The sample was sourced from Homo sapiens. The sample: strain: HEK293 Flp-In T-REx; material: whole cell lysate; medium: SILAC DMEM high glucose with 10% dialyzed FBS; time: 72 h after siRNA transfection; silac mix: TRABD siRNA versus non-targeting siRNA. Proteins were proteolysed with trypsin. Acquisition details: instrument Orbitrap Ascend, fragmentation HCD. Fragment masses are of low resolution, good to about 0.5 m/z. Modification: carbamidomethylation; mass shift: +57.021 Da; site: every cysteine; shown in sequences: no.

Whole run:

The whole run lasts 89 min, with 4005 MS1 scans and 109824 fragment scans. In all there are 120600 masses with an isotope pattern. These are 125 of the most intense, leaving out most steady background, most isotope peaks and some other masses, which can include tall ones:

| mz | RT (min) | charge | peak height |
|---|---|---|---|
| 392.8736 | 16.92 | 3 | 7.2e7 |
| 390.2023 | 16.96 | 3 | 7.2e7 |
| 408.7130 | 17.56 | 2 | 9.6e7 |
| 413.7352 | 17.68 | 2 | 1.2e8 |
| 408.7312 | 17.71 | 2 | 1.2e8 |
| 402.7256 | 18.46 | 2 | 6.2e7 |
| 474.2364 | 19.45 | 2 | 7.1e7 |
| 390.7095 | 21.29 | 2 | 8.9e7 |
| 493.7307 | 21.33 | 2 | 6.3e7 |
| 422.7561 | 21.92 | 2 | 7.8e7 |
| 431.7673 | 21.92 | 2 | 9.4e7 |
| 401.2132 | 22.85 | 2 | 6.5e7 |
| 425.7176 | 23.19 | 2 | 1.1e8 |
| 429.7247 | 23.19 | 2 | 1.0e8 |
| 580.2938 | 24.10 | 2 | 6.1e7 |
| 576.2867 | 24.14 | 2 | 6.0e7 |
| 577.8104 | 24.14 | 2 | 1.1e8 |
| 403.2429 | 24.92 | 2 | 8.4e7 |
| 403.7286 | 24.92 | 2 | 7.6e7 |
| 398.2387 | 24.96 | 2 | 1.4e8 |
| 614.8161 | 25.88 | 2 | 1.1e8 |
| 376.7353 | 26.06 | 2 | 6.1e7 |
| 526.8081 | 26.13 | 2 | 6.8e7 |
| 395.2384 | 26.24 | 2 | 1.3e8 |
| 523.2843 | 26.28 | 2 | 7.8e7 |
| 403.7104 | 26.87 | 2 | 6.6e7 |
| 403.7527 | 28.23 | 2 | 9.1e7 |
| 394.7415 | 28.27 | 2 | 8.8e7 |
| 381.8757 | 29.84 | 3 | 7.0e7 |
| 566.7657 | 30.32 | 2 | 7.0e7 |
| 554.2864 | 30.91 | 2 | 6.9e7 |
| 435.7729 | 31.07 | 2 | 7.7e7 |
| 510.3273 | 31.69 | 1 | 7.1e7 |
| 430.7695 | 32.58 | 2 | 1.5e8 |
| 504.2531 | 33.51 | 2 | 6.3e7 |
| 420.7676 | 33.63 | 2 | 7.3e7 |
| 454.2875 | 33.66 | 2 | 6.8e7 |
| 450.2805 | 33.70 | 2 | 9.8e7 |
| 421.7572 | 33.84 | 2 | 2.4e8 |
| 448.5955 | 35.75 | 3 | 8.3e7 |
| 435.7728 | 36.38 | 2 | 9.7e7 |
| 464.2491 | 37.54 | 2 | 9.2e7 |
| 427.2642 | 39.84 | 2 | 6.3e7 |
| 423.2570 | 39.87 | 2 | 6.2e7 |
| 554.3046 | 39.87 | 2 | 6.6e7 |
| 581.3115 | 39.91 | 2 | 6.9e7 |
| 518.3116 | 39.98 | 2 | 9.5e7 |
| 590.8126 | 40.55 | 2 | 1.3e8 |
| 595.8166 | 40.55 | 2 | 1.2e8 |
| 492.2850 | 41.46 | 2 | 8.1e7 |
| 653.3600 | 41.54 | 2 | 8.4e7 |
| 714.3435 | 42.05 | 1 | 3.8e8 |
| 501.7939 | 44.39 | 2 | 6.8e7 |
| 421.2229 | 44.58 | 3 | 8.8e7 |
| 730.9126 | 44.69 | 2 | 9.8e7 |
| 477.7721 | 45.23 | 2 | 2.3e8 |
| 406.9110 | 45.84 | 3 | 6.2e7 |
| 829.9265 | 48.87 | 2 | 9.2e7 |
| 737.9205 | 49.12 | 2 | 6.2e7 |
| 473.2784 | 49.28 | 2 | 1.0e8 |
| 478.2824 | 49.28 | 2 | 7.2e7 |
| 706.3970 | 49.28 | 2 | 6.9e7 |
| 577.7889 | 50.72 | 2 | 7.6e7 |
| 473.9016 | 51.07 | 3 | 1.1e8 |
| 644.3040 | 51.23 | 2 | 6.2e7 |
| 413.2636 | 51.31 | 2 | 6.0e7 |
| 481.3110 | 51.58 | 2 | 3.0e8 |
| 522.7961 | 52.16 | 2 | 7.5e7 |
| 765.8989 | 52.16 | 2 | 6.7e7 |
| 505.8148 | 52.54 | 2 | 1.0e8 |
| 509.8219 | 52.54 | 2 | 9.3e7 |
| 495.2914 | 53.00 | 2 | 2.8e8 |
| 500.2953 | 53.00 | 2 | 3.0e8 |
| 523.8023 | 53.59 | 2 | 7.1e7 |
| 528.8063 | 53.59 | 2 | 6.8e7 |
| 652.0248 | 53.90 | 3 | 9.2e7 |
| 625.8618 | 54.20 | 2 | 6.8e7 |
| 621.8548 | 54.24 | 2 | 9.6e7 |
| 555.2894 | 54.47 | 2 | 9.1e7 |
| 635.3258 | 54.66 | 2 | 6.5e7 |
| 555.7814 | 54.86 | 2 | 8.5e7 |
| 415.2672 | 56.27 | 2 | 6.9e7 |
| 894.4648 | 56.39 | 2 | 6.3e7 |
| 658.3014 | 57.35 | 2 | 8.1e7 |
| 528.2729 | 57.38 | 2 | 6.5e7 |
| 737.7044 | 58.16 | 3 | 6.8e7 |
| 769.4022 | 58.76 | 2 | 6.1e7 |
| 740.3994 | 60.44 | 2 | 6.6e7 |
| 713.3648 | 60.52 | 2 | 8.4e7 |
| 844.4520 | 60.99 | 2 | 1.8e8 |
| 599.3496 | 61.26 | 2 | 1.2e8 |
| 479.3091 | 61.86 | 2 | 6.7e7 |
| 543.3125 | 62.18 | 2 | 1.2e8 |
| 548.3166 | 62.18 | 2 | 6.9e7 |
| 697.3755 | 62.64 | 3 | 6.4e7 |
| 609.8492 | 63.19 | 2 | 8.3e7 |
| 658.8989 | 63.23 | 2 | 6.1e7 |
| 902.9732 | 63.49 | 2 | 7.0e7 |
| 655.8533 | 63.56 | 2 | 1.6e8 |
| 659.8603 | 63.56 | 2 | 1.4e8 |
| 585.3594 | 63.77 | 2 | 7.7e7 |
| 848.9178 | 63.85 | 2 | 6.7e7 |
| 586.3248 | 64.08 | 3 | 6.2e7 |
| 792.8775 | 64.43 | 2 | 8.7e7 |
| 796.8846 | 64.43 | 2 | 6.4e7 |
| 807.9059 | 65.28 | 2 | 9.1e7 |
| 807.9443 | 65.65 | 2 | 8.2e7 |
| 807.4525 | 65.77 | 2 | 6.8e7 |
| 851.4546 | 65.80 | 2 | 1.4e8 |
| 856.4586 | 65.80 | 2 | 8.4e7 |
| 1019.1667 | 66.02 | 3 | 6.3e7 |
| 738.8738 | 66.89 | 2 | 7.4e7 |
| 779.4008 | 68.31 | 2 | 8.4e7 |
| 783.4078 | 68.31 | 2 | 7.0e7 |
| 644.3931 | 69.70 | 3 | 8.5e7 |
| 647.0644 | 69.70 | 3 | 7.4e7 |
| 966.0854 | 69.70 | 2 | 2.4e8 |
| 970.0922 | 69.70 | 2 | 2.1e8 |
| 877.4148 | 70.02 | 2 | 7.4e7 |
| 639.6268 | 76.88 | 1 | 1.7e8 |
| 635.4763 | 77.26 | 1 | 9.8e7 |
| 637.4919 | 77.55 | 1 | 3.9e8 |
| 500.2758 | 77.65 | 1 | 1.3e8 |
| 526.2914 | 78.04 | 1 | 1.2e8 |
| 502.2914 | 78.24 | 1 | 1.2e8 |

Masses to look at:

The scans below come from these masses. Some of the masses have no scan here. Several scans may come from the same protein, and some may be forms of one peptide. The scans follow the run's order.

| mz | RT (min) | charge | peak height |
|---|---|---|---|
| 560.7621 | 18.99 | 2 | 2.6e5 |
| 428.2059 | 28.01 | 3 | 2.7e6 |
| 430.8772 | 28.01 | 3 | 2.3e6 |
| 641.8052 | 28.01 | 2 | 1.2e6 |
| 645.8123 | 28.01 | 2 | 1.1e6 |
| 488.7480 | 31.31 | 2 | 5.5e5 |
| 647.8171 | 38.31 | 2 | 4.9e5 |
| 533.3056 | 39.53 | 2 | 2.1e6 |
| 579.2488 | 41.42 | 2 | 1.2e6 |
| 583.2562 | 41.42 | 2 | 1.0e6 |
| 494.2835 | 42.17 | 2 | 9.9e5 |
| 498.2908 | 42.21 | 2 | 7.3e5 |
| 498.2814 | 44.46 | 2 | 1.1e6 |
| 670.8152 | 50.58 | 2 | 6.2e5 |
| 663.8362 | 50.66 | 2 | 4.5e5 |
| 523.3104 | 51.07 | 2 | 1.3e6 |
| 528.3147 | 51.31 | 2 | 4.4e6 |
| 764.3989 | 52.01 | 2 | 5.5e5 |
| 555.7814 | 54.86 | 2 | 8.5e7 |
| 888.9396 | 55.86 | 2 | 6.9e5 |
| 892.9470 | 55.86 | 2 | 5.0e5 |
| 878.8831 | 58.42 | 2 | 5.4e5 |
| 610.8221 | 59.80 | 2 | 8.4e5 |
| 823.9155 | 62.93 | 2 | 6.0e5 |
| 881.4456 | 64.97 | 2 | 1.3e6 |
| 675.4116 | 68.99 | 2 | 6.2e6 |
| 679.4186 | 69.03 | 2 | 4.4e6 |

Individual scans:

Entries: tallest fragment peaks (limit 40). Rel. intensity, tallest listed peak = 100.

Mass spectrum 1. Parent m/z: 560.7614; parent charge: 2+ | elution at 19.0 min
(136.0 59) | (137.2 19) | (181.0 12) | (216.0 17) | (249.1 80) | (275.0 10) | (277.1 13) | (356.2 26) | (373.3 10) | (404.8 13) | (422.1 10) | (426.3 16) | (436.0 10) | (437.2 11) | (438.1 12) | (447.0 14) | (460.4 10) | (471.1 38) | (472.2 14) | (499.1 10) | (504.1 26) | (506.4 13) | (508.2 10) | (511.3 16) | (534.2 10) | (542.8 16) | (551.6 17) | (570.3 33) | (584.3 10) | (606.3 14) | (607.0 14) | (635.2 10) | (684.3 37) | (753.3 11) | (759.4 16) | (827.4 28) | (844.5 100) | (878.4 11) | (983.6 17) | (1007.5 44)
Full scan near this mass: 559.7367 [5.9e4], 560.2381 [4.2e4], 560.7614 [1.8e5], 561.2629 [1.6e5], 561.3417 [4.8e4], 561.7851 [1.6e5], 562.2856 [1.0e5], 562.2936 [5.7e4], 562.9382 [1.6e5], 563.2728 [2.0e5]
Likeliest peptide: LYCNVDSNK[Label:13C(6)15N(2)]
Estimated probability: 99%
From: Exosome complex component 10 (EXOSC10, Q01780)
Interpreted peaks: imm Y = 136.0, a2 = 249.1, b2 = 277.1, y3 = 356.2, b3 = 437.2, y4 = 471.1, y4 isotope = 472.2, b4-NH3 = 534.2, precursor-H2O++ = 551.6, y5 = 570.3, y6 = 684.3, y7 = 844.5, y8 = 1007.5

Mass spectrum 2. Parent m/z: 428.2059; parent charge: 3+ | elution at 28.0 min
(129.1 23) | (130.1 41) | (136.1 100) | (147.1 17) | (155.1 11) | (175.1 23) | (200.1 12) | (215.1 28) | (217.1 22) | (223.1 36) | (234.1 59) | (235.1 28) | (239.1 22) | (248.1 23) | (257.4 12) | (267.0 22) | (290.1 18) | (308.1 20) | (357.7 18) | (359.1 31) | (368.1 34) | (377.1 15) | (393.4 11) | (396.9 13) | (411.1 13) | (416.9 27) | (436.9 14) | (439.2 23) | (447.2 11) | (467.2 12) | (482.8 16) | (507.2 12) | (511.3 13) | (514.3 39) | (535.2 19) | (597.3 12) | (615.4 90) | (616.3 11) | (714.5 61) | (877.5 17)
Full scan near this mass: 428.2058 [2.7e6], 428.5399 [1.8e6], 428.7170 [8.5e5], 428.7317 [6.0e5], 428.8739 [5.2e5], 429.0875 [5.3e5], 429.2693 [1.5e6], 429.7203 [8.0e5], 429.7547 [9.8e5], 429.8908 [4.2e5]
Likeliest peptide: NFGSYVTHETK
Estimated probability: 99%
From: Dynein light chain 1, cytoplasmic (DYNLL1, P63167) (or a close relative)
Interpreted peaks: y1-H2O = 129.1, y1-NH3 = 130.1, imm Y = 136.1, y1 = 147.1, a2 = 234.1, y6+++ = 239.1, y2 = 248.1, y5++ = 308.1, y6++ = 357.7, y3 = 377.1, y7++ = 439.2, y8++ = 482.8, y9++ = 511.3, y4 = 514.3, y5-H2O = 597.3, y5 = 615.4, y5 isotope = 616.3, y6 = 714.5, y7 = 877.5

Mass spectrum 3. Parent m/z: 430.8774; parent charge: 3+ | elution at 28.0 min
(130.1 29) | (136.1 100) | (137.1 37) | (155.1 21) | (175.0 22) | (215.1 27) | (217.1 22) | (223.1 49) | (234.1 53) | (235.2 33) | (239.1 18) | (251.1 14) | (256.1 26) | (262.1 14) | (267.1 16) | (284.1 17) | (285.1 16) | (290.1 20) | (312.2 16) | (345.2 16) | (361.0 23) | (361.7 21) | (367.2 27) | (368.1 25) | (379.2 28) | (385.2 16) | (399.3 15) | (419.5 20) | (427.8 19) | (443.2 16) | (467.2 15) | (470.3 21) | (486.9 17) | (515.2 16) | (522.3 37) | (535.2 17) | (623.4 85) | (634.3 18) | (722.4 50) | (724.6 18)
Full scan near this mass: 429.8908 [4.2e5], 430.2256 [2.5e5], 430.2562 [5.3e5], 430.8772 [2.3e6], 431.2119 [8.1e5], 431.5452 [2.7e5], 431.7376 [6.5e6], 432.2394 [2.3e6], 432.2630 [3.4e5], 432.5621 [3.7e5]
Against scan 2, this peptide measures about 8.01 Da heavier. Shifted by that mass: that scan's y1 to 155.1, y2 to 256.1, y3 to 385.2, y4 to 522.3, y5 to 623.4.
Likeliest peptide: NFGSYVTHETK[Label:13C(6)15N(2)]
Estimated probability: 99%
From: Dynein light chain 1, cytoplasmic (DYNLL1, P63167) (or a close relative)
Interpreted peaks: imm Y = 136.1, y1 = 155.1, a2 = 234.1, y2 = 256.1, b2 = 262.1, y5++ = 312.2, y3 = 385.2, y7++ = 443.2, y8++ = 486.9, y9++ = 515.2, y4 = 522.3, y5 = 623.4, y6 = 722.4

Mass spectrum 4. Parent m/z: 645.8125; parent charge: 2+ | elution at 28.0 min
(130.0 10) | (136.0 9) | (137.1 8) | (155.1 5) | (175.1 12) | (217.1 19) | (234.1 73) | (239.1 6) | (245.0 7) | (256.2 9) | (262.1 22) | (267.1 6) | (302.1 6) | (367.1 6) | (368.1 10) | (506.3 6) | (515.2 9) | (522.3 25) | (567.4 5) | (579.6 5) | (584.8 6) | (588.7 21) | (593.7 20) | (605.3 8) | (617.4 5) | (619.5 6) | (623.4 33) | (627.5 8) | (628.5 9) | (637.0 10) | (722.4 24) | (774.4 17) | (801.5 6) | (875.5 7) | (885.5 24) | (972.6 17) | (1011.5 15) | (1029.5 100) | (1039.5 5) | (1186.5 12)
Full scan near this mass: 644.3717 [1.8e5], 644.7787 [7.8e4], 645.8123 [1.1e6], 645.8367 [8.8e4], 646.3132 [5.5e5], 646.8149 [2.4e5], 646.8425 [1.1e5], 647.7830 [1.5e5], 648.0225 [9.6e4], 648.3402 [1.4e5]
The same neutral mass as scan 3, at another charge and at about the same time. Shared peaks include scan 3's b2, y1, y2, y4, y5, y6 and y9++.
Likeliest peptide: NFGSYVTHETK[Label:13C(6)15N(2)]
Estimated probability: 99%
From: Dynein light chain 1, cytoplasmic (DYNLL1, P63167) (or a close relative)
Interpreted peaks: imm Y = 136.0, y1 = 155.1, a2 = 234.1, b2-NH3 = 245.0, y2 = 256.2, b2 = 262.1, b3-NH3 = 302.1, y3-H2O = 367.1, y3-NH3 = 368.1, y9-H2O++ = 506.3, y9++ = 515.2, y4 = 522.3, y10++ = 588.7, y5-H2O = 605.3, y5 = 623.4, precursor-H2O++ = 637.0, y6 = 722.4, y7 = 885.5, y8 = 972.6, y9-H2O = 1011.5, y9 = 1029.5

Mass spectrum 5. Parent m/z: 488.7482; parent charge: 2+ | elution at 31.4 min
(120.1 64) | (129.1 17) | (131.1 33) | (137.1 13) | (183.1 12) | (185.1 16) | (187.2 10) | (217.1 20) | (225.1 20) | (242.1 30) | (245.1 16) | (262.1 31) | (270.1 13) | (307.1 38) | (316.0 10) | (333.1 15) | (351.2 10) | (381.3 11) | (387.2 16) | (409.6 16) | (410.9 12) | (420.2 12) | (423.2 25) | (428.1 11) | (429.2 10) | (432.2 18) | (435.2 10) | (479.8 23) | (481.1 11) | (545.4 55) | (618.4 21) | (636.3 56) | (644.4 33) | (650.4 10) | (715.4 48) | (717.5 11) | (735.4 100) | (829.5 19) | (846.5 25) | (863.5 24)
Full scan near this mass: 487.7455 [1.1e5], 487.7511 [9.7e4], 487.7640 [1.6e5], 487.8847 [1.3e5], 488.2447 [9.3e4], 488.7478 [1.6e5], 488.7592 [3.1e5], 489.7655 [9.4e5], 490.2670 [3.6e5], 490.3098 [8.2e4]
Likeliest peptide: FNAVLCSR[Label:13C(6)15N(4)]
Estimated probability: 99%
From: Annexin A11 (ANXA11, P50995)
Interpreted peaks: y1 = 185.1, b2-NH3 = 245.1, b2 = 262.1, b3 = 333.1, y3 or b4 = 432.2, precursor-H2O++ = 479.8, y4 or b5 = 545.4, y5 = 644.4, y6 = 715.4, y7 = 829.5

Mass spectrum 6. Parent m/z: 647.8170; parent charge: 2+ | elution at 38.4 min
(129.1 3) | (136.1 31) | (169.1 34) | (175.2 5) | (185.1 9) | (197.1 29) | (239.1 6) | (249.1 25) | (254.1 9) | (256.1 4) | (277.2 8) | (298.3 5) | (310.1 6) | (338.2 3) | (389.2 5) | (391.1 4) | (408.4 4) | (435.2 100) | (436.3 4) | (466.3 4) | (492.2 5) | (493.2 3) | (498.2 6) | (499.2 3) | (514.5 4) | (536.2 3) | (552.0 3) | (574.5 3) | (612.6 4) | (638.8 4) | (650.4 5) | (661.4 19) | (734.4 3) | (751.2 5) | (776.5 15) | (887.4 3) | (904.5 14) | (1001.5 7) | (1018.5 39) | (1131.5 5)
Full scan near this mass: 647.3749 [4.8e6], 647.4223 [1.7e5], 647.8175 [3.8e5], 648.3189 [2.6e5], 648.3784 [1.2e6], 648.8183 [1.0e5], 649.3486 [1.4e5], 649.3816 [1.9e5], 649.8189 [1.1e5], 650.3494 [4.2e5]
Likeliest peptide: YLNQDYEALR[Label:13C(6)15N(4)]
Estimated probability: 99%
From: Calpain-2 catalytic subunit (CAPN2, P17655)
Interpreted peaks: y1 = 185.1, a2 = 249.1, b2 = 277.2, y2 = 298.3, b3 = 391.1, y4 = 498.2, precursor-H2O++ = 638.8, y5 = 661.4, y6 = 776.5, y7-NH3 = 887.4, y7 = 904.5, y8-NH3 = 1001.5, y8 = 1018.5, y9 = 1131.5

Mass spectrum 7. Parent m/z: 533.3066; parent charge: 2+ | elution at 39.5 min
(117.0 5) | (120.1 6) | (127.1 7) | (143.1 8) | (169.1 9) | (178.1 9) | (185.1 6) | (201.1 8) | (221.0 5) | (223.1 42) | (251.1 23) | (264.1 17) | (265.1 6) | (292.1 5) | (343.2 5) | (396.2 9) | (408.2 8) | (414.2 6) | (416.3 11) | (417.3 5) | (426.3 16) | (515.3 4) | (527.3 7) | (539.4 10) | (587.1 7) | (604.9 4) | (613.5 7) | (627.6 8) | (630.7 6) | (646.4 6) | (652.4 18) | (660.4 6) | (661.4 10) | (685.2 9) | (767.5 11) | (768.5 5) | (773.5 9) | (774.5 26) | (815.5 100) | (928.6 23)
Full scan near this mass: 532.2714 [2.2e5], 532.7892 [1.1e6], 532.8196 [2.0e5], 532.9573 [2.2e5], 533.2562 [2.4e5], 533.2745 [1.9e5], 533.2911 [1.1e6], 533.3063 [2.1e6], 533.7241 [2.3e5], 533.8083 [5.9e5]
Likeliest peptide: HIYLLPSGR[Label:13C(6)15N(4)]
Estimated probability: 99%
From: Aspartate aminotransferase, cytoplasmic (GOT1, P17174)
Interpreted peaks: y1 = 185.1, a2 = 223.1, b2 = 251.1, b3-H2O = 396.2, b3 = 414.2, y4 = 426.3, b4 = 527.3, y5 = 539.4, y6 = 652.4, y7 = 815.5, y8 = 928.6

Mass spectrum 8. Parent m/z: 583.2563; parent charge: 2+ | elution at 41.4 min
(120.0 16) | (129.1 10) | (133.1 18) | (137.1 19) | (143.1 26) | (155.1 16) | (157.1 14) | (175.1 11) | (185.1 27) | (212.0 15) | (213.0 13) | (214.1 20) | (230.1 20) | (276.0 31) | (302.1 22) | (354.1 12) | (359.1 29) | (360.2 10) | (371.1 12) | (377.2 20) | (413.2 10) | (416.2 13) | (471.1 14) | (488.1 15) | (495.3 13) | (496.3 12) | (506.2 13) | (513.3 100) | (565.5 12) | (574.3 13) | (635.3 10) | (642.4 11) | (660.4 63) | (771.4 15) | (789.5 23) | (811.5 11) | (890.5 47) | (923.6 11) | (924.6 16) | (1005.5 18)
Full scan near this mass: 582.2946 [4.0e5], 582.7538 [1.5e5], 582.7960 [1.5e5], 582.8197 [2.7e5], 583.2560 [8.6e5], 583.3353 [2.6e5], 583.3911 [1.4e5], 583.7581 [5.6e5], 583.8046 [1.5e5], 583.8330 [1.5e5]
Likeliest peptide: CDTEFPNFK[Label:13C(6)15N(2)]
Estimated probability: 99%
From: Replication protein A 70 kDa DNA-binding subunit (RPA1, P27694)
Interpreted peaks: imm F = 120.0, a1 = 133.1, y1-H2O = 137.1, y1 = 155.1, b2 = 276.0, y2 = 302.1, b3-H2O = 359.1, b3-H2O isotope = 360.2, b3 = 377.2, y3 = 416.2, b4-H2O = 488.1, b4 = 506.2, y4 = 513.3, precursor-H2O++ = 574.3, b5-H2O = 635.3, y5-H2O = 642.4, y5 = 660.4, y6-H2O = 771.4, y6 = 789.5, y7 = 890.5, y8 = 1005.5

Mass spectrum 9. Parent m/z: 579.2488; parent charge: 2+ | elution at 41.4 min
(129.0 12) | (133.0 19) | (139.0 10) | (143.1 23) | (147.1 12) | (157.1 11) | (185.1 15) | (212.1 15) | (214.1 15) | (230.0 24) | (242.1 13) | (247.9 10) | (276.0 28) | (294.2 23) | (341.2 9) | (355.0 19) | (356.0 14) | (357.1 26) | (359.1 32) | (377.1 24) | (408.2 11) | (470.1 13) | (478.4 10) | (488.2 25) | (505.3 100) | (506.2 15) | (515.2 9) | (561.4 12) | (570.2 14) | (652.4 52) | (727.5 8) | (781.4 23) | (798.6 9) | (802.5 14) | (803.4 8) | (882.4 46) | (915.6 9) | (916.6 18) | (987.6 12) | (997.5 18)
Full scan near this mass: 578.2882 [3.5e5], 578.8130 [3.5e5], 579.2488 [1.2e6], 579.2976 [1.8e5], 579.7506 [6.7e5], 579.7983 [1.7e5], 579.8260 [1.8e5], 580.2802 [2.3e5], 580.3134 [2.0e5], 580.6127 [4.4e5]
Relative to scan 8, the neutral mass is about 8.02 Da lighter. The peaks in common include scan 8's b2 and b3. Shifted by that mass: that scan's y1 to 147.1, y2 to 294.2, y3 to 408.2, y4 to 505.3, y5 to 652.4.
Likeliest peptide: CDTEFPNFK
Estimated probability: 99%
From: Replication protein A 70 kDa DNA-binding subunit (RPA1, P27694)
Interpreted peaks: y1-H2O = 129.0, a1 = 133.0, y1 = 147.1, b2 = 276.0, y2 = 294.2, b3-H2O = 359.1, b3 = 377.1, y3 = 408.2, b4-H2O = 488.2, y4 = 505.3, precursor-H2O++ = 570.2, y5 = 652.4, y6 = 781.4, y7 = 882.4, y8 = 997.5

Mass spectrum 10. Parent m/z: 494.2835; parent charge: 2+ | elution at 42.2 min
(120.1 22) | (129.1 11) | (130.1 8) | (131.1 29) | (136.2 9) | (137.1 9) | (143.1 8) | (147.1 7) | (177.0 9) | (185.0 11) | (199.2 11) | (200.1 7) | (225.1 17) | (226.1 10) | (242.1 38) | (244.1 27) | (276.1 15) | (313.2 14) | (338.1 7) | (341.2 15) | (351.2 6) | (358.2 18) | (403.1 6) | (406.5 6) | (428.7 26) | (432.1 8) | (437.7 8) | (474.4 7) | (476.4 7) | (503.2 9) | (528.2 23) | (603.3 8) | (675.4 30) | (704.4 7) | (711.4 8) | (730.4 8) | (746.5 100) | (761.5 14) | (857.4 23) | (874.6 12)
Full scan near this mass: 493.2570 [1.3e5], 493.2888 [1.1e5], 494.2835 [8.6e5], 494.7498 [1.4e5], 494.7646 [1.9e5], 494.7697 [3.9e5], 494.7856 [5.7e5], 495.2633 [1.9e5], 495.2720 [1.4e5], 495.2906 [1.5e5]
Likeliest peptide: LQAFGLNPK
Estimated probability: 99%
From: Protein KRI1 homolog (KRI1, Q8N9T8)
Interpreted peaks: imm F = 120.1, y1-H2O = 129.1, y1 = 147.1, b2-NH3 = 225.1, b2 = 242.1, y2 = 244.1, b3 = 313.2, y6++ = 338.1, y3-NH3 = 341.2, y3 = 358.2, y8++ = 437.7, y5 = 528.2, y6 = 675.4, y7 = 746.5, y8-NH3 = 857.4, y8 = 874.6

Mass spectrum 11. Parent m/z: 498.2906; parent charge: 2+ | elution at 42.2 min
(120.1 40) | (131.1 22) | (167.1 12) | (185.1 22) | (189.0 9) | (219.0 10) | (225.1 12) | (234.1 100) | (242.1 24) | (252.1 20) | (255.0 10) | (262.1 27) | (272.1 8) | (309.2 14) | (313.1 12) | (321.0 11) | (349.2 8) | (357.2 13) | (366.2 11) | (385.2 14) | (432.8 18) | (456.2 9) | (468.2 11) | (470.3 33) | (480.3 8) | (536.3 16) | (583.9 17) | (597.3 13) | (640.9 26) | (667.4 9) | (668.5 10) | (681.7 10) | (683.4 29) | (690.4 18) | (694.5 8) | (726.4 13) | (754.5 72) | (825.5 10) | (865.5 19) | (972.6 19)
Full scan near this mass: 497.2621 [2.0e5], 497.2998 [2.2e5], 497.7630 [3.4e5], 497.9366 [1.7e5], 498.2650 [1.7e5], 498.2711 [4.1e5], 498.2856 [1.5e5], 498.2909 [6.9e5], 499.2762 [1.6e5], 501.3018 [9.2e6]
Relative to scan 10, the neutral mass is about 8.01 Da heavier. The peaks in common include that scan's b2 and b3. Moved by the same mass: scan 10's y2 to 252.1, y3 to 366.2, y5 to 536.3, y6 to 683.4, y7 to 754.5.
Likeliest peptide: LQAFGLNPK[Label:13C(6)15N(2)]
Estimated probability: 99%
From: Protein KRI1 homolog (KRI1, Q8N9T8)
Interpreted peaks: imm F = 120.1, b2-NH3 = 225.1, y2-H2O = 234.1, b2 = 242.1, y2 = 252.1, b3 = 313.1, y3-NH3 = 349.2, y3 = 366.2, y5 = 536.3, y6 = 683.4, b7-H2O = 726.4, y7 = 754.5

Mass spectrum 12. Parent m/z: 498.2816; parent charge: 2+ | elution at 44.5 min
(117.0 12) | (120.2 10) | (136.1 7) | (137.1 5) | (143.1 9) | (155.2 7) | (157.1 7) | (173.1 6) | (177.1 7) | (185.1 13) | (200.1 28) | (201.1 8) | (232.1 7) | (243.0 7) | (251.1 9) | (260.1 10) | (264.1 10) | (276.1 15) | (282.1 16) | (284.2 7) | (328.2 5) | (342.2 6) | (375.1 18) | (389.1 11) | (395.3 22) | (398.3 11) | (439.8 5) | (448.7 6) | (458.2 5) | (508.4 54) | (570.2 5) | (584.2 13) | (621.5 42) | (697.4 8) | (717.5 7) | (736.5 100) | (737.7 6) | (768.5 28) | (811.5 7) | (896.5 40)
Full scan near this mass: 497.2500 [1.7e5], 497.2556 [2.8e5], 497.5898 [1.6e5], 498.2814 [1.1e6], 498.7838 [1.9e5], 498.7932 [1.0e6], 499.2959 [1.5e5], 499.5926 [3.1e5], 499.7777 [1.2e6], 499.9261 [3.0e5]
Likeliest peptide: VCDIILPR[Label:13C(6)15N(4)]
Estimated probability: 99%
From: Pre-mRNA-splicing factor 38A (PRPF38A, Q8NAV1)
Interpreted peaks: y1 = 185.1, a2 = 232.1, b2 = 260.1, y2-H2O = 264.1, y2 = 282.1, b3 = 375.1, y3 = 395.3, y7-H2O++ = 439.8, y7++ = 448.7, y4 = 508.4, y5 = 621.5, b6-NH3 = 697.4, y6 = 736.5, y6 isotope = 737.7, b7 = 811.5, y7 = 896.5

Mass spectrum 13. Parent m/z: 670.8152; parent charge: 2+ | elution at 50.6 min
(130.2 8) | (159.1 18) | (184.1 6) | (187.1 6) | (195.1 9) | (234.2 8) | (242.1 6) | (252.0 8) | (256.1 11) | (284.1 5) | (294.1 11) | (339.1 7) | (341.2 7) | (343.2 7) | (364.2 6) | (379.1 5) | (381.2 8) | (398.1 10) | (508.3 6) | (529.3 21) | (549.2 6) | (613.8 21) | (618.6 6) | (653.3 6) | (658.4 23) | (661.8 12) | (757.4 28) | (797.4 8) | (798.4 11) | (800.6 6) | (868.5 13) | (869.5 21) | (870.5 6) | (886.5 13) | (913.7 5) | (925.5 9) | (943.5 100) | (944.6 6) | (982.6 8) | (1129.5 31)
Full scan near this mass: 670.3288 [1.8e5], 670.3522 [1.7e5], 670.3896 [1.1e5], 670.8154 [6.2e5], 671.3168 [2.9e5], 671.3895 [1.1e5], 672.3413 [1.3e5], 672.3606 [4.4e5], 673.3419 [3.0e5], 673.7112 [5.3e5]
Likeliest peptide: NPWGEVEWTGR[Label:13C(6)15N(4)]
Estimated probability: 99%
From: Calpain-2 catalytic subunit (CAPN2, P17655)
Interpreted peaks: imm W = 159.1, a2 = 184.1, b2-NH3 = 195.1, y2 = 242.1, y3 = 343.2, y6++ = 379.1, b3-NH3 = 381.2, b3 = 398.1, y4 = 529.3, y10++ = 613.8, y5 = 658.4, precursor-H2O++ = 661.8, y6 = 757.4, y7-H2O = 868.5, y7-NH3 = 869.5, y7-NH3 isotope = 870.5, y7 = 886.5, y8-H2O = 925.5, y8 = 943.5, y8 isotope = 944.6, y9 = 1129.5

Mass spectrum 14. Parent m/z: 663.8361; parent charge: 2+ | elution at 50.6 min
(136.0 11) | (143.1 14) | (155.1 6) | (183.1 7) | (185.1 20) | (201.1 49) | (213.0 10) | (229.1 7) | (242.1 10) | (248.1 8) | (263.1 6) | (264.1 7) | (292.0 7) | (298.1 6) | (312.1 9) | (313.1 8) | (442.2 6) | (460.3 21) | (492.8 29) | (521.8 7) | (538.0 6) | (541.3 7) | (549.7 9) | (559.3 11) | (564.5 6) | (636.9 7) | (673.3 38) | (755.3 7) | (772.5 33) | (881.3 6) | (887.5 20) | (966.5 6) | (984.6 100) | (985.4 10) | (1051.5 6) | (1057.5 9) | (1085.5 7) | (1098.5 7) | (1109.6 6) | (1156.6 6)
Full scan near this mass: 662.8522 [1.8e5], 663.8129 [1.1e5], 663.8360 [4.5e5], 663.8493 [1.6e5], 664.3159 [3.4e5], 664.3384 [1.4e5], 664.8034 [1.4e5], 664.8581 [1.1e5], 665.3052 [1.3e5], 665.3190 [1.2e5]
Likeliest peptide: DLNPDVNVFQR[Label:13C(6)15N(4)]
Estimated probability: 99%
From: V-type proton ATPase 116 kDa subunit a 1 (ATP6V0A1, Q93050)
Interpreted peaks: y1 = 185.1, a2 = 201.1, b2 = 229.1, y3-H2O = 442.2, y3 = 460.3, y8++ = 492.8, y4-H2O = 541.3, y9++ = 549.7, y4 = 559.3, y5 = 673.3, y6 = 772.5, y7 = 887.5, y8-H2O = 966.5, y8 = 984.6, y8 isotope = 985.4, y9 = 1098.5

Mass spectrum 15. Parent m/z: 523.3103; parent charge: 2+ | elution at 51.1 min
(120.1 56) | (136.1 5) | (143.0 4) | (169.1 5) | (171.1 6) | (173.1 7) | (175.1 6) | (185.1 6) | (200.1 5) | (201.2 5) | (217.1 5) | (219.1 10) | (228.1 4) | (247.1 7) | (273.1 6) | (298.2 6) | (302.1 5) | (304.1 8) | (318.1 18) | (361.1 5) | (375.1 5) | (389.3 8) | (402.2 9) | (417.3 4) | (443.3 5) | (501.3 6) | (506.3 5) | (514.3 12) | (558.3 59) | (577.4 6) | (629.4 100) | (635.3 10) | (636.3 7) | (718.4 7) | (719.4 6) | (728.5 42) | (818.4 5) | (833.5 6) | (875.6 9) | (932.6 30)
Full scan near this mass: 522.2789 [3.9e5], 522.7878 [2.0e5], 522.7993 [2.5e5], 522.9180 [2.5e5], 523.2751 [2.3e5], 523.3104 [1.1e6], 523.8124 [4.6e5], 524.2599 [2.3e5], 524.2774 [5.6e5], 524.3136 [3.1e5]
Likeliest peptide: LGFVAGVINR
Estimated probability: 99%
From: V-type proton ATPase 116 kDa subunit a 1 (ATP6V0A1, Q93050)
Interpreted peaks: imm F = 120.1, a2 = 143.0, b2 = 171.1, y1 = 175.1, b3 = 318.1, a4 = 389.3, y3 = 402.2, b4 = 417.3, y4 = 501.3, precursor-H2O++ = 514.3, y5 = 558.3, y6 = 629.4, y7 = 728.5, y8 = 875.6, y9 = 932.6

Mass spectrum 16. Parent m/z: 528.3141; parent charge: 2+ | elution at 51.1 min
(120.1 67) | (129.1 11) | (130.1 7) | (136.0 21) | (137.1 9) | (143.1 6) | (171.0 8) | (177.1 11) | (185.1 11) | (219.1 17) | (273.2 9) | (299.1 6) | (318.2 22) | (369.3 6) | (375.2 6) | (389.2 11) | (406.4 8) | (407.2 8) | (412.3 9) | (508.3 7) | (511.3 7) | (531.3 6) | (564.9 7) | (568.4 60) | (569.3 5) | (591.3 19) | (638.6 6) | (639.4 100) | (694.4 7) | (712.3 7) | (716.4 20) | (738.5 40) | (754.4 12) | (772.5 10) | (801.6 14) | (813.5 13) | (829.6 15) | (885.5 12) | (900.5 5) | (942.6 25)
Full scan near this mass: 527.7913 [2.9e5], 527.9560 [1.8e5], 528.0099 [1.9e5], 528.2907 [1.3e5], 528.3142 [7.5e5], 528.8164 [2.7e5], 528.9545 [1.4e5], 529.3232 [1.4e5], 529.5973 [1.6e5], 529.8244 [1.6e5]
Relative to scan 15, this peptide measures about 10.01 Da heavier. Shared peaks include scan 15's b2 and b3. Shifted by that mass: that scan's y1 to 185.1, y3 to 412.3, y4 to 511.3, y5 to 568.4, y6 to 639.4.
Likeliest peptide: LGFVAGVINR[Label:13C(6)15N(4)]
Estimated probability: 99%
From: V-type proton ATPase 116 kDa subunit a 1 (ATP6V0A1, Q93050)
Interpreted peaks: imm F = 120.1, a2 = 143.1, b2 = 171.0, y1 = 185.1, y2 = 299.1, b3 = 318.2, a4 = 389.2, y3 = 412.3, y4 = 511.3, y5 = 568.4, y5 isotope = 569.3, y6 = 639.4, y7 = 738.5, y8 = 885.5, y9 = 942.6

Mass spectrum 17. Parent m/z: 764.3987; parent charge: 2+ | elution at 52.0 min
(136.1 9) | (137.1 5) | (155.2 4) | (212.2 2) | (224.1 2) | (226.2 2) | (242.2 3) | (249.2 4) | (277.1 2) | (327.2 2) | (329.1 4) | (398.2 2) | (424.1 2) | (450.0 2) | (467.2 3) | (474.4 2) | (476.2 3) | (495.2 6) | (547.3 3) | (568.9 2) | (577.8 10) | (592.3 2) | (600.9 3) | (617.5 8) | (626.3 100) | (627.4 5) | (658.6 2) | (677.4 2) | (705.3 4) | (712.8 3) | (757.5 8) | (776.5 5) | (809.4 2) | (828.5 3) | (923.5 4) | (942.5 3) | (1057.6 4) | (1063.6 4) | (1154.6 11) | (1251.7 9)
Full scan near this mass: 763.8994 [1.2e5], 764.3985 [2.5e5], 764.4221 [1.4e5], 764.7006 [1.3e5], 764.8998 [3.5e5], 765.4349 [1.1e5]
Likeliest peptide: LYPPDNAPLAFSSK[Label:13C(6)15N(2)]
Estimated probability: 99%
From: Isoform 2 of Splicing regulatory glutamine/lysine-rich protein 1 (SREK1, Q8WXA9-2)
Interpreted peaks: imm Y = 136.1, y1 = 155.2, y2-H2O = 224.1, y2 = 242.2, a2 = 249.2, b2 = 277.1, y3 = 329.1, y4 = 476.2, y5 = 547.3, y11++ = 577.8, y12-H2O++ = 617.5, y12++ = 626.3, y7 = 757.5, y8 = 828.5, y9 = 942.5, y10 = 1057.6, y11 = 1154.6, y12 = 1251.7

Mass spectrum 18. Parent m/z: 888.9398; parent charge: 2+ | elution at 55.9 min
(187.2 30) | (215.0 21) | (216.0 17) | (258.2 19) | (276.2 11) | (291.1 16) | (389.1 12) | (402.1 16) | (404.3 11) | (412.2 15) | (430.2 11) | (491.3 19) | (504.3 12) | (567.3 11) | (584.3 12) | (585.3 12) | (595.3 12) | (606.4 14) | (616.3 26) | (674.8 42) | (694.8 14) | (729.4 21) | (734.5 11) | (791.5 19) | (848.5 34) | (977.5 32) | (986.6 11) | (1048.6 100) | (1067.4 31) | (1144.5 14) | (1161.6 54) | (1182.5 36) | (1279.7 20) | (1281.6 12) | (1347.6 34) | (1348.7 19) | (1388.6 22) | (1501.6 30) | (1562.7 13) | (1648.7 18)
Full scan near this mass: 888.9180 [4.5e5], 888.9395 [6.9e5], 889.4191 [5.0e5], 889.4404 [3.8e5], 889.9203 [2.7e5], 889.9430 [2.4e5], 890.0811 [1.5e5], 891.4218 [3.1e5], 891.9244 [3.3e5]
Likeliest peptide: TLSQWIAENQDSLGSK
Estimated probability: 99%
From: Mannose-6-phosphate isomerase (MPI, P34949)
Interpreted peaks: a2 = 187.2, b2 = 215.0, y3 = 291.1, y4 = 404.3, b4-H2O = 412.2, b4 = 430.2, y5 = 491.3, y6 = 606.4, b5 = 616.3, b6 = 729.4, y7 = 734.5, y8 = 848.5, y9 = 977.5, y10 = 1048.6, y11-NH3 = 1144.5, y11 = 1161.6, y12 = 1347.6, y12 isotope = 1348.7, y14 = 1562.7

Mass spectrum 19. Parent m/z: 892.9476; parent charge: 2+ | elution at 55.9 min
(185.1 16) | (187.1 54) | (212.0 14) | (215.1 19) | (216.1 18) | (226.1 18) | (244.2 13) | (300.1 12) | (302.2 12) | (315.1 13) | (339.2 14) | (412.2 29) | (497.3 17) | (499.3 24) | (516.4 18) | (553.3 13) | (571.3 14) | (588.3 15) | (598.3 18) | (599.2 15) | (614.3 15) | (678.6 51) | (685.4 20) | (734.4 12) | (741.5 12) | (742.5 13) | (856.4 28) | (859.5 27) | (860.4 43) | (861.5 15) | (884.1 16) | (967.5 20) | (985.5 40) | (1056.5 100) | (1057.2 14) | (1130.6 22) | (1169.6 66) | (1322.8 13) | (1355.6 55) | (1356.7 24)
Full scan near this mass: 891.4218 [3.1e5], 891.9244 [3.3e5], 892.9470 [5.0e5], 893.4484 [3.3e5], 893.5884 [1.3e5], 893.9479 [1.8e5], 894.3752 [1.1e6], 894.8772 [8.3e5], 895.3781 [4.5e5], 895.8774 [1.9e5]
Against scan 18, this peptide measures about 8.02 Da heavier. The peaks in common include that scan's b2. Moved by the same mass: that scan's y5 to 499.3, y6 to 614.3, y8 to 856.4, y9 to 985.5, y10 to 1056.5.
Likeliest peptide: TLSQWIAENQDSLGSK[Label:13C(6)15N(2)]
Estimated probability: 99%
From: Mannose-6-phosphate isomerase (MPI, P34949)
Interpreted peaks: a2 = 187.1, b2 = 215.1, b3 = 302.2, y4 or b4-H2O = 412.2, y5 = 499.3, a5 = 588.3, b5-H2O = 598.3, y6 = 614.3, y12++ = 678.6, y7 or y13++ = 742.5, y8 = 856.4, precursor-H2O++ = 884.1, y9-H2O = 967.5, y9 = 985.5, y10 = 1056.5, y11 = 1169.6, y12 = 1355.6, y12 isotope = 1356.7

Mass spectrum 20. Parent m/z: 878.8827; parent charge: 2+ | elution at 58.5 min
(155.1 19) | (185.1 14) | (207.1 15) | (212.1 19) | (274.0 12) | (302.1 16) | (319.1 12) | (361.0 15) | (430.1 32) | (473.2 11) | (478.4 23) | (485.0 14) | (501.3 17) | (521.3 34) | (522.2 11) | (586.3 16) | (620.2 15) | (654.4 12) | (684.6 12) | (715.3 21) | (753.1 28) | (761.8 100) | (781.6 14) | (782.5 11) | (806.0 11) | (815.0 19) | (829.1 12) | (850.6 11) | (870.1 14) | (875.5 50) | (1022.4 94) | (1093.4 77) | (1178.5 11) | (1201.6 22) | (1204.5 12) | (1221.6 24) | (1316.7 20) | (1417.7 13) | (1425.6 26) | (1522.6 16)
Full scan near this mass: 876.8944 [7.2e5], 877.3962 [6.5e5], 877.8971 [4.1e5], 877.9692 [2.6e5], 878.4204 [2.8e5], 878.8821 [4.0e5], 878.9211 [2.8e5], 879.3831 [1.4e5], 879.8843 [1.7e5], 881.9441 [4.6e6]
Likeliest peptide: SFPGFQAFCETQGDR[Label:13C(6)15N(4)]
Estimated probability: 99%
From: Exosome complex component 10 (EXOSC10, Q01780)
Interpreted peaks: y1 = 185.1, a2 = 207.1, y5 = 586.3, y11++ = 684.6, y6 = 715.3, y13++ = 761.8, precursor-H2O++ = 870.1, y7 = 875.5, y8 = 1022.4, y9 = 1093.4, y10-NH3 = 1204.5, y10 = 1221.6, y12 = 1425.6, y13 = 1522.6

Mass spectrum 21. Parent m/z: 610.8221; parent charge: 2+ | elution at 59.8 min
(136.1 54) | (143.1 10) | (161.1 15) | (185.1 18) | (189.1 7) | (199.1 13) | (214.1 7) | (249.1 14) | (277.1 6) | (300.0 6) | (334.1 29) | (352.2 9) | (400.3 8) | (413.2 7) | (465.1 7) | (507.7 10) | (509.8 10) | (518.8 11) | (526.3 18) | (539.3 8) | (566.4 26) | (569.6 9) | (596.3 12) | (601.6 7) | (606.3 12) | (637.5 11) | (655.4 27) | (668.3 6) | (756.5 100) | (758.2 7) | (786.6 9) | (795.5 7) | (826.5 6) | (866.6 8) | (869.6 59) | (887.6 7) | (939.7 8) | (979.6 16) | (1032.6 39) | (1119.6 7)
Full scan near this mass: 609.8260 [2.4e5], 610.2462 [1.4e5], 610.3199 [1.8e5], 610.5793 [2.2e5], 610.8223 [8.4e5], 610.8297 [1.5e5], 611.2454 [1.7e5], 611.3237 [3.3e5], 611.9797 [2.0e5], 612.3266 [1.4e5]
Likeliest peptide: TSYLTELIDR[Label:13C(6)15N(4)]
Estimated probability: 99%
From: Serine/threonine-protein kinase 26 (STK26, Q9P289) (or a close relative)
Interpreted peaks: imm Y = 136.1, a2 = 161.1, y1 = 185.1, b2 = 189.1, b3-H2O = 334.1, b3 = 352.2, y3 = 413.2, b4 = 465.1, y4 = 526.3, b5 = 566.4, y5-H2O = 637.5, y5 = 655.4, y6 = 756.5, y7 = 869.6, y8 = 1032.6, y9 = 1119.6

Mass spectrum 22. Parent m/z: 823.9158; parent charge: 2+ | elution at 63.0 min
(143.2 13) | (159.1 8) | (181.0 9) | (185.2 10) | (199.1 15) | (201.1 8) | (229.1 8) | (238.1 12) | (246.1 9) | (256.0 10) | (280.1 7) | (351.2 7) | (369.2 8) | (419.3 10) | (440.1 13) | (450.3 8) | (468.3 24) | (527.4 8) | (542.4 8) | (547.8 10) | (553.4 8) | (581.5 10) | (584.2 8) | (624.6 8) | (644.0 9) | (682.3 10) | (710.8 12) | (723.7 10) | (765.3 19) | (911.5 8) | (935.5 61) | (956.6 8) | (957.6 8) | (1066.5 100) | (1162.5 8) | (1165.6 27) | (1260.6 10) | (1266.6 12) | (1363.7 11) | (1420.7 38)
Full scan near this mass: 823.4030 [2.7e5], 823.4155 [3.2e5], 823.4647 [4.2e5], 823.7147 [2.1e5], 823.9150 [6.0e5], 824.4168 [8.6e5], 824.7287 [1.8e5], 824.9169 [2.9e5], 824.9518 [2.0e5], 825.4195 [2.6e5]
Likeliest peptide: LLGPTVMLGGCEFSR[Label:13C(6)15N(4)]
Estimated probability: 99%
From: Protein KRI1 homolog (KRI1, Q8N9T8)
Interpreted peaks: y1 = 185.2, a2 = 199.1, y3 = 419.3, y8++ = 468.3, a6 = 553.4, b6 = 581.5, y12++ = 682.3, y13++ = 710.8, y6 = 765.3, y8 = 935.5, y9 = 1066.5, y10 = 1165.6, y11 = 1266.6, y12 = 1363.7, y13 = 1420.7

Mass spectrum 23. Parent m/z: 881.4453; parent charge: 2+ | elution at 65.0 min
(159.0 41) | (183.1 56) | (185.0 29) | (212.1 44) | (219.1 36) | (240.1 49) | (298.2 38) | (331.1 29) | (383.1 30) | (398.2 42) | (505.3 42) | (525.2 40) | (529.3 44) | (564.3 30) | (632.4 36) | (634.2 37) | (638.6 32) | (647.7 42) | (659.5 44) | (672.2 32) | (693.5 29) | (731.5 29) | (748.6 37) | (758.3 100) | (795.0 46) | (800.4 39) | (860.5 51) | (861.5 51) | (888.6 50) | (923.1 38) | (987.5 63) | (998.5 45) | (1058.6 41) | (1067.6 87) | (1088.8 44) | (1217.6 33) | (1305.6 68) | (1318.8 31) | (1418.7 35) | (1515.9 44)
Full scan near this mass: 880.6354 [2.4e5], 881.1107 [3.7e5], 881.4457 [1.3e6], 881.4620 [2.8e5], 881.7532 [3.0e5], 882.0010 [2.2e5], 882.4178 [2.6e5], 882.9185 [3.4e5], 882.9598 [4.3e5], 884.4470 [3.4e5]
Likeliest peptide: VFPLSCAVQQYAWGK[Label:13C(6)15N(2)]
Estimated probability: 99%
From: Mannose-6-phosphate isomerase (MPI, P34949)
Interpreted peaks: imm W = 159.0, y2 = 212.1, a2 = 219.1, y3 = 398.2, y5 = 632.4, y13++ = 758.3, y7 = 888.6, y8 = 987.5, y9 = 1058.6, y11 = 1305.6, y12 = 1418.7, y13 = 1515.9

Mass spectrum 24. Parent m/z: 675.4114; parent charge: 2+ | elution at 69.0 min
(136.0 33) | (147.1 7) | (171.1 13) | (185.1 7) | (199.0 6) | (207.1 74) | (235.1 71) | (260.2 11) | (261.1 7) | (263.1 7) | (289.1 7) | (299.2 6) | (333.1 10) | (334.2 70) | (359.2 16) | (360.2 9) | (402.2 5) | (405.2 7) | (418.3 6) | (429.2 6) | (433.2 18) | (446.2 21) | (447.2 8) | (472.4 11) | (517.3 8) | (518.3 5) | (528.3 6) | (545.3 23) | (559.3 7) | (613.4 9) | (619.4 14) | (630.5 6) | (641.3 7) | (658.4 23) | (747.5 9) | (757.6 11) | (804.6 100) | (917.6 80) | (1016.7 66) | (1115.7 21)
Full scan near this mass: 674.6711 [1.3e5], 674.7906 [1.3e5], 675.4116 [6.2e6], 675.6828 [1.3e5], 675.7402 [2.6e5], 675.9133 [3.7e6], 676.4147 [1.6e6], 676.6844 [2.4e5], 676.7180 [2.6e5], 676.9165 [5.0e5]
Likeliest peptide: AYVVLGQFLVLK
Estimated probability: 99%
From: Barrier-to-autointegration factor (BANF1, O75531)
Interpreted peaks: imm Y = 136.0, y1 = 147.1, a2 = 207.1, b2 = 235.1, y2 = 260.2, b3 = 334.2, y3 = 359.2, a4 = 405.2, b4 = 433.2, y4 = 472.4, b5-H2O = 528.3, y5 = 619.4, y6 = 747.5, y7 = 804.6, y8 = 917.6, y9 = 1016.7, y10 = 1115.7

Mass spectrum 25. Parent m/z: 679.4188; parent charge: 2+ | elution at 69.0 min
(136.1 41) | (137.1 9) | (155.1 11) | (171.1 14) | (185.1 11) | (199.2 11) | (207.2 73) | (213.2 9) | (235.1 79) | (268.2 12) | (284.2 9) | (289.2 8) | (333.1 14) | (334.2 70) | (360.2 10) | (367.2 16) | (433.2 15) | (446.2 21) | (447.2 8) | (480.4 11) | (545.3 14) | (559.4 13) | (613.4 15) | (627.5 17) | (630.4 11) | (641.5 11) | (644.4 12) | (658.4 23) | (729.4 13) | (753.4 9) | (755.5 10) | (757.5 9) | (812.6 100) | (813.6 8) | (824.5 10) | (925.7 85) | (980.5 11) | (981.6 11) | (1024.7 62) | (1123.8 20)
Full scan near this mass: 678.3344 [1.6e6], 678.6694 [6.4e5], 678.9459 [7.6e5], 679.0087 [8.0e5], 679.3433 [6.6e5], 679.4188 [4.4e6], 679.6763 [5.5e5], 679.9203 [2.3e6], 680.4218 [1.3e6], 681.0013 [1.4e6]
Compared with scan 24, this peptide measures about 8.01 Da heavier. The peaks in common include that scan's b2, b3 and b4. Moved by the same mass: that scan's y1 to 155.1, y2 to 268.2, y3 to 367.2, y4 to 480.4, y5 to 627.5.
Likeliest peptide: AYVVLGQFLVLK[Label:13C(6)15N(2)]
Estimated probability: 99%
From: Barrier-to-autointegration factor (BANF1, O75531)
Interpreted peaks: imm Y = 136.1, y1 = 155.1, a2 = 207.2, b2 = 235.1, y2 = 268.2, b3 = 334.2, y3 = 367.2, b4 = 433.2, y4 = 480.4, y5 = 627.5, y11++ = 644.4, y6 = 755.5, y7 = 812.6, y7 isotope = 813.6, y8 = 925.7, y9 = 1024.7, y10 = 1123.8

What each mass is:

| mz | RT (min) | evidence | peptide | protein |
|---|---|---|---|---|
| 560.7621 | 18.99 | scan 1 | LYCNVDSNK[Label:13C(6)15N(2)] | EXOSC10 |
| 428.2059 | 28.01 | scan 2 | NFGSYVTHETK | DYNLL1 (or a close relative) |
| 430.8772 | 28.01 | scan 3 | NFGSYVTHETK[Label:13C(6)15N(2)] | DYNLL1 (or a close relative) |
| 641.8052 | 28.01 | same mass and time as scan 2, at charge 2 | NFGSYVTHETK | DYNLL1 (or a close relative) |
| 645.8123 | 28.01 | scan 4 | NFGSYVTHETK[Label:13C(6)15N(2)] | DYNLL1 (or a close relative) |
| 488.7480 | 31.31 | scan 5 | FNAVLCSR[Label:13C(6)15N(4)] | ANXA11 |
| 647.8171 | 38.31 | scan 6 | YLNQDYEALR[Label:13C(6)15N(4)] | CAPN2 |
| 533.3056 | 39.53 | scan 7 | HIYLLPSGR[Label:13C(6)15N(4)] | GOT1 |
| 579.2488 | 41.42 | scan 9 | CDTEFPNFK | RPA1 |
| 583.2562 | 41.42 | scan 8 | CDTEFPNFK[Label:13C(6)15N(2)] | RPA1 |
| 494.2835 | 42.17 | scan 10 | LQAFGLNPK | KRI1 |
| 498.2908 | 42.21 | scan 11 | LQAFGLNPK[Label:13C(6)15N(2)] | KRI1 |
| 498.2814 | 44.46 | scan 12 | VCDIILPR[Label:13C(6)15N(4)] | PRPF38A |
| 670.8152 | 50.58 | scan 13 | NPWGEVEWTGR[Label:13C(6)15N(4)] | CAPN2 |
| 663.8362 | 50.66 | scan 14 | DLNPDVNVFQR[Label:13C(6)15N(4)] | ATP6V0A1 |
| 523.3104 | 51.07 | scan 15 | LGFVAGVINR | ATP6V0A1 |
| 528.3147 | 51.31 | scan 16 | LGFVAGVINR[Label:13C(6)15N(4)] | ATP6V0A1 |
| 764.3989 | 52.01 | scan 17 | LYPPDNAPLAFSSK[Label:13C(6)15N(2)] | SREK1 |
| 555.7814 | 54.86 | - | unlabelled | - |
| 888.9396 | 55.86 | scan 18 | TLSQWIAENQDSLGSK | MPI |
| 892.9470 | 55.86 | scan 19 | TLSQWIAENQDSLGSK[Label:13C(6)15N(2)] | MPI |
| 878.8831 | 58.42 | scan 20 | SFPGFQAFCETQGDR[Label:13C(6)15N(4)] | EXOSC10 |
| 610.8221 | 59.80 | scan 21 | TSYLTELIDR[Label:13C(6)15N(4)] | STK26 (or a close relative) |
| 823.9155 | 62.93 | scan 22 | LLGPTVMLGGCEFSR[Label:13C(6)15N(4)] | KRI1 |
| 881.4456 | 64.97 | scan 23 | VFPLSCAVQQYAWGK[Label:13C(6)15N(2)] | MPI |
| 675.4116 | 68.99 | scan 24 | AYVVLGQFLVLK | BANF1 |
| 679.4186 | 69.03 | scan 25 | AYVVLGQFLVLK[Label:13C(6)15N(2)] | BANF1 |

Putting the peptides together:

- Scans 1 and 20: 2 peptides of Exosome complex component 10 (EXOSC10, Q01780). These scans cover residues 65-79 and 409-417 of its 885 residues.
- Scans 6 and 13: 2 peptides of Calpain-2 catalytic subunit (CAPN2, P17655). These scans cover residues 27-36 and 286-296 of its 700 residues.
- Scans 10, 11 and 22: 2 peptides of Protein KRI1 homolog (KRI1, Q8N9T8). These scans cover residues 657-671 and 674-682 of its 703 residues.
- Scans 14, 15 and 16: 2 peptides of V-type proton ATPase 116 kDa subunit a 1 (ATP6V0A1, Q93050). These scans cover residues 39-49 and 168-177 of its 837 residues.
- Scans 18, 19 and 23: 2 peptides of Mannose-6-phosphate isomerase (MPI, P34949). These scans cover residues 6-20 and 70-85 of its 423 residues.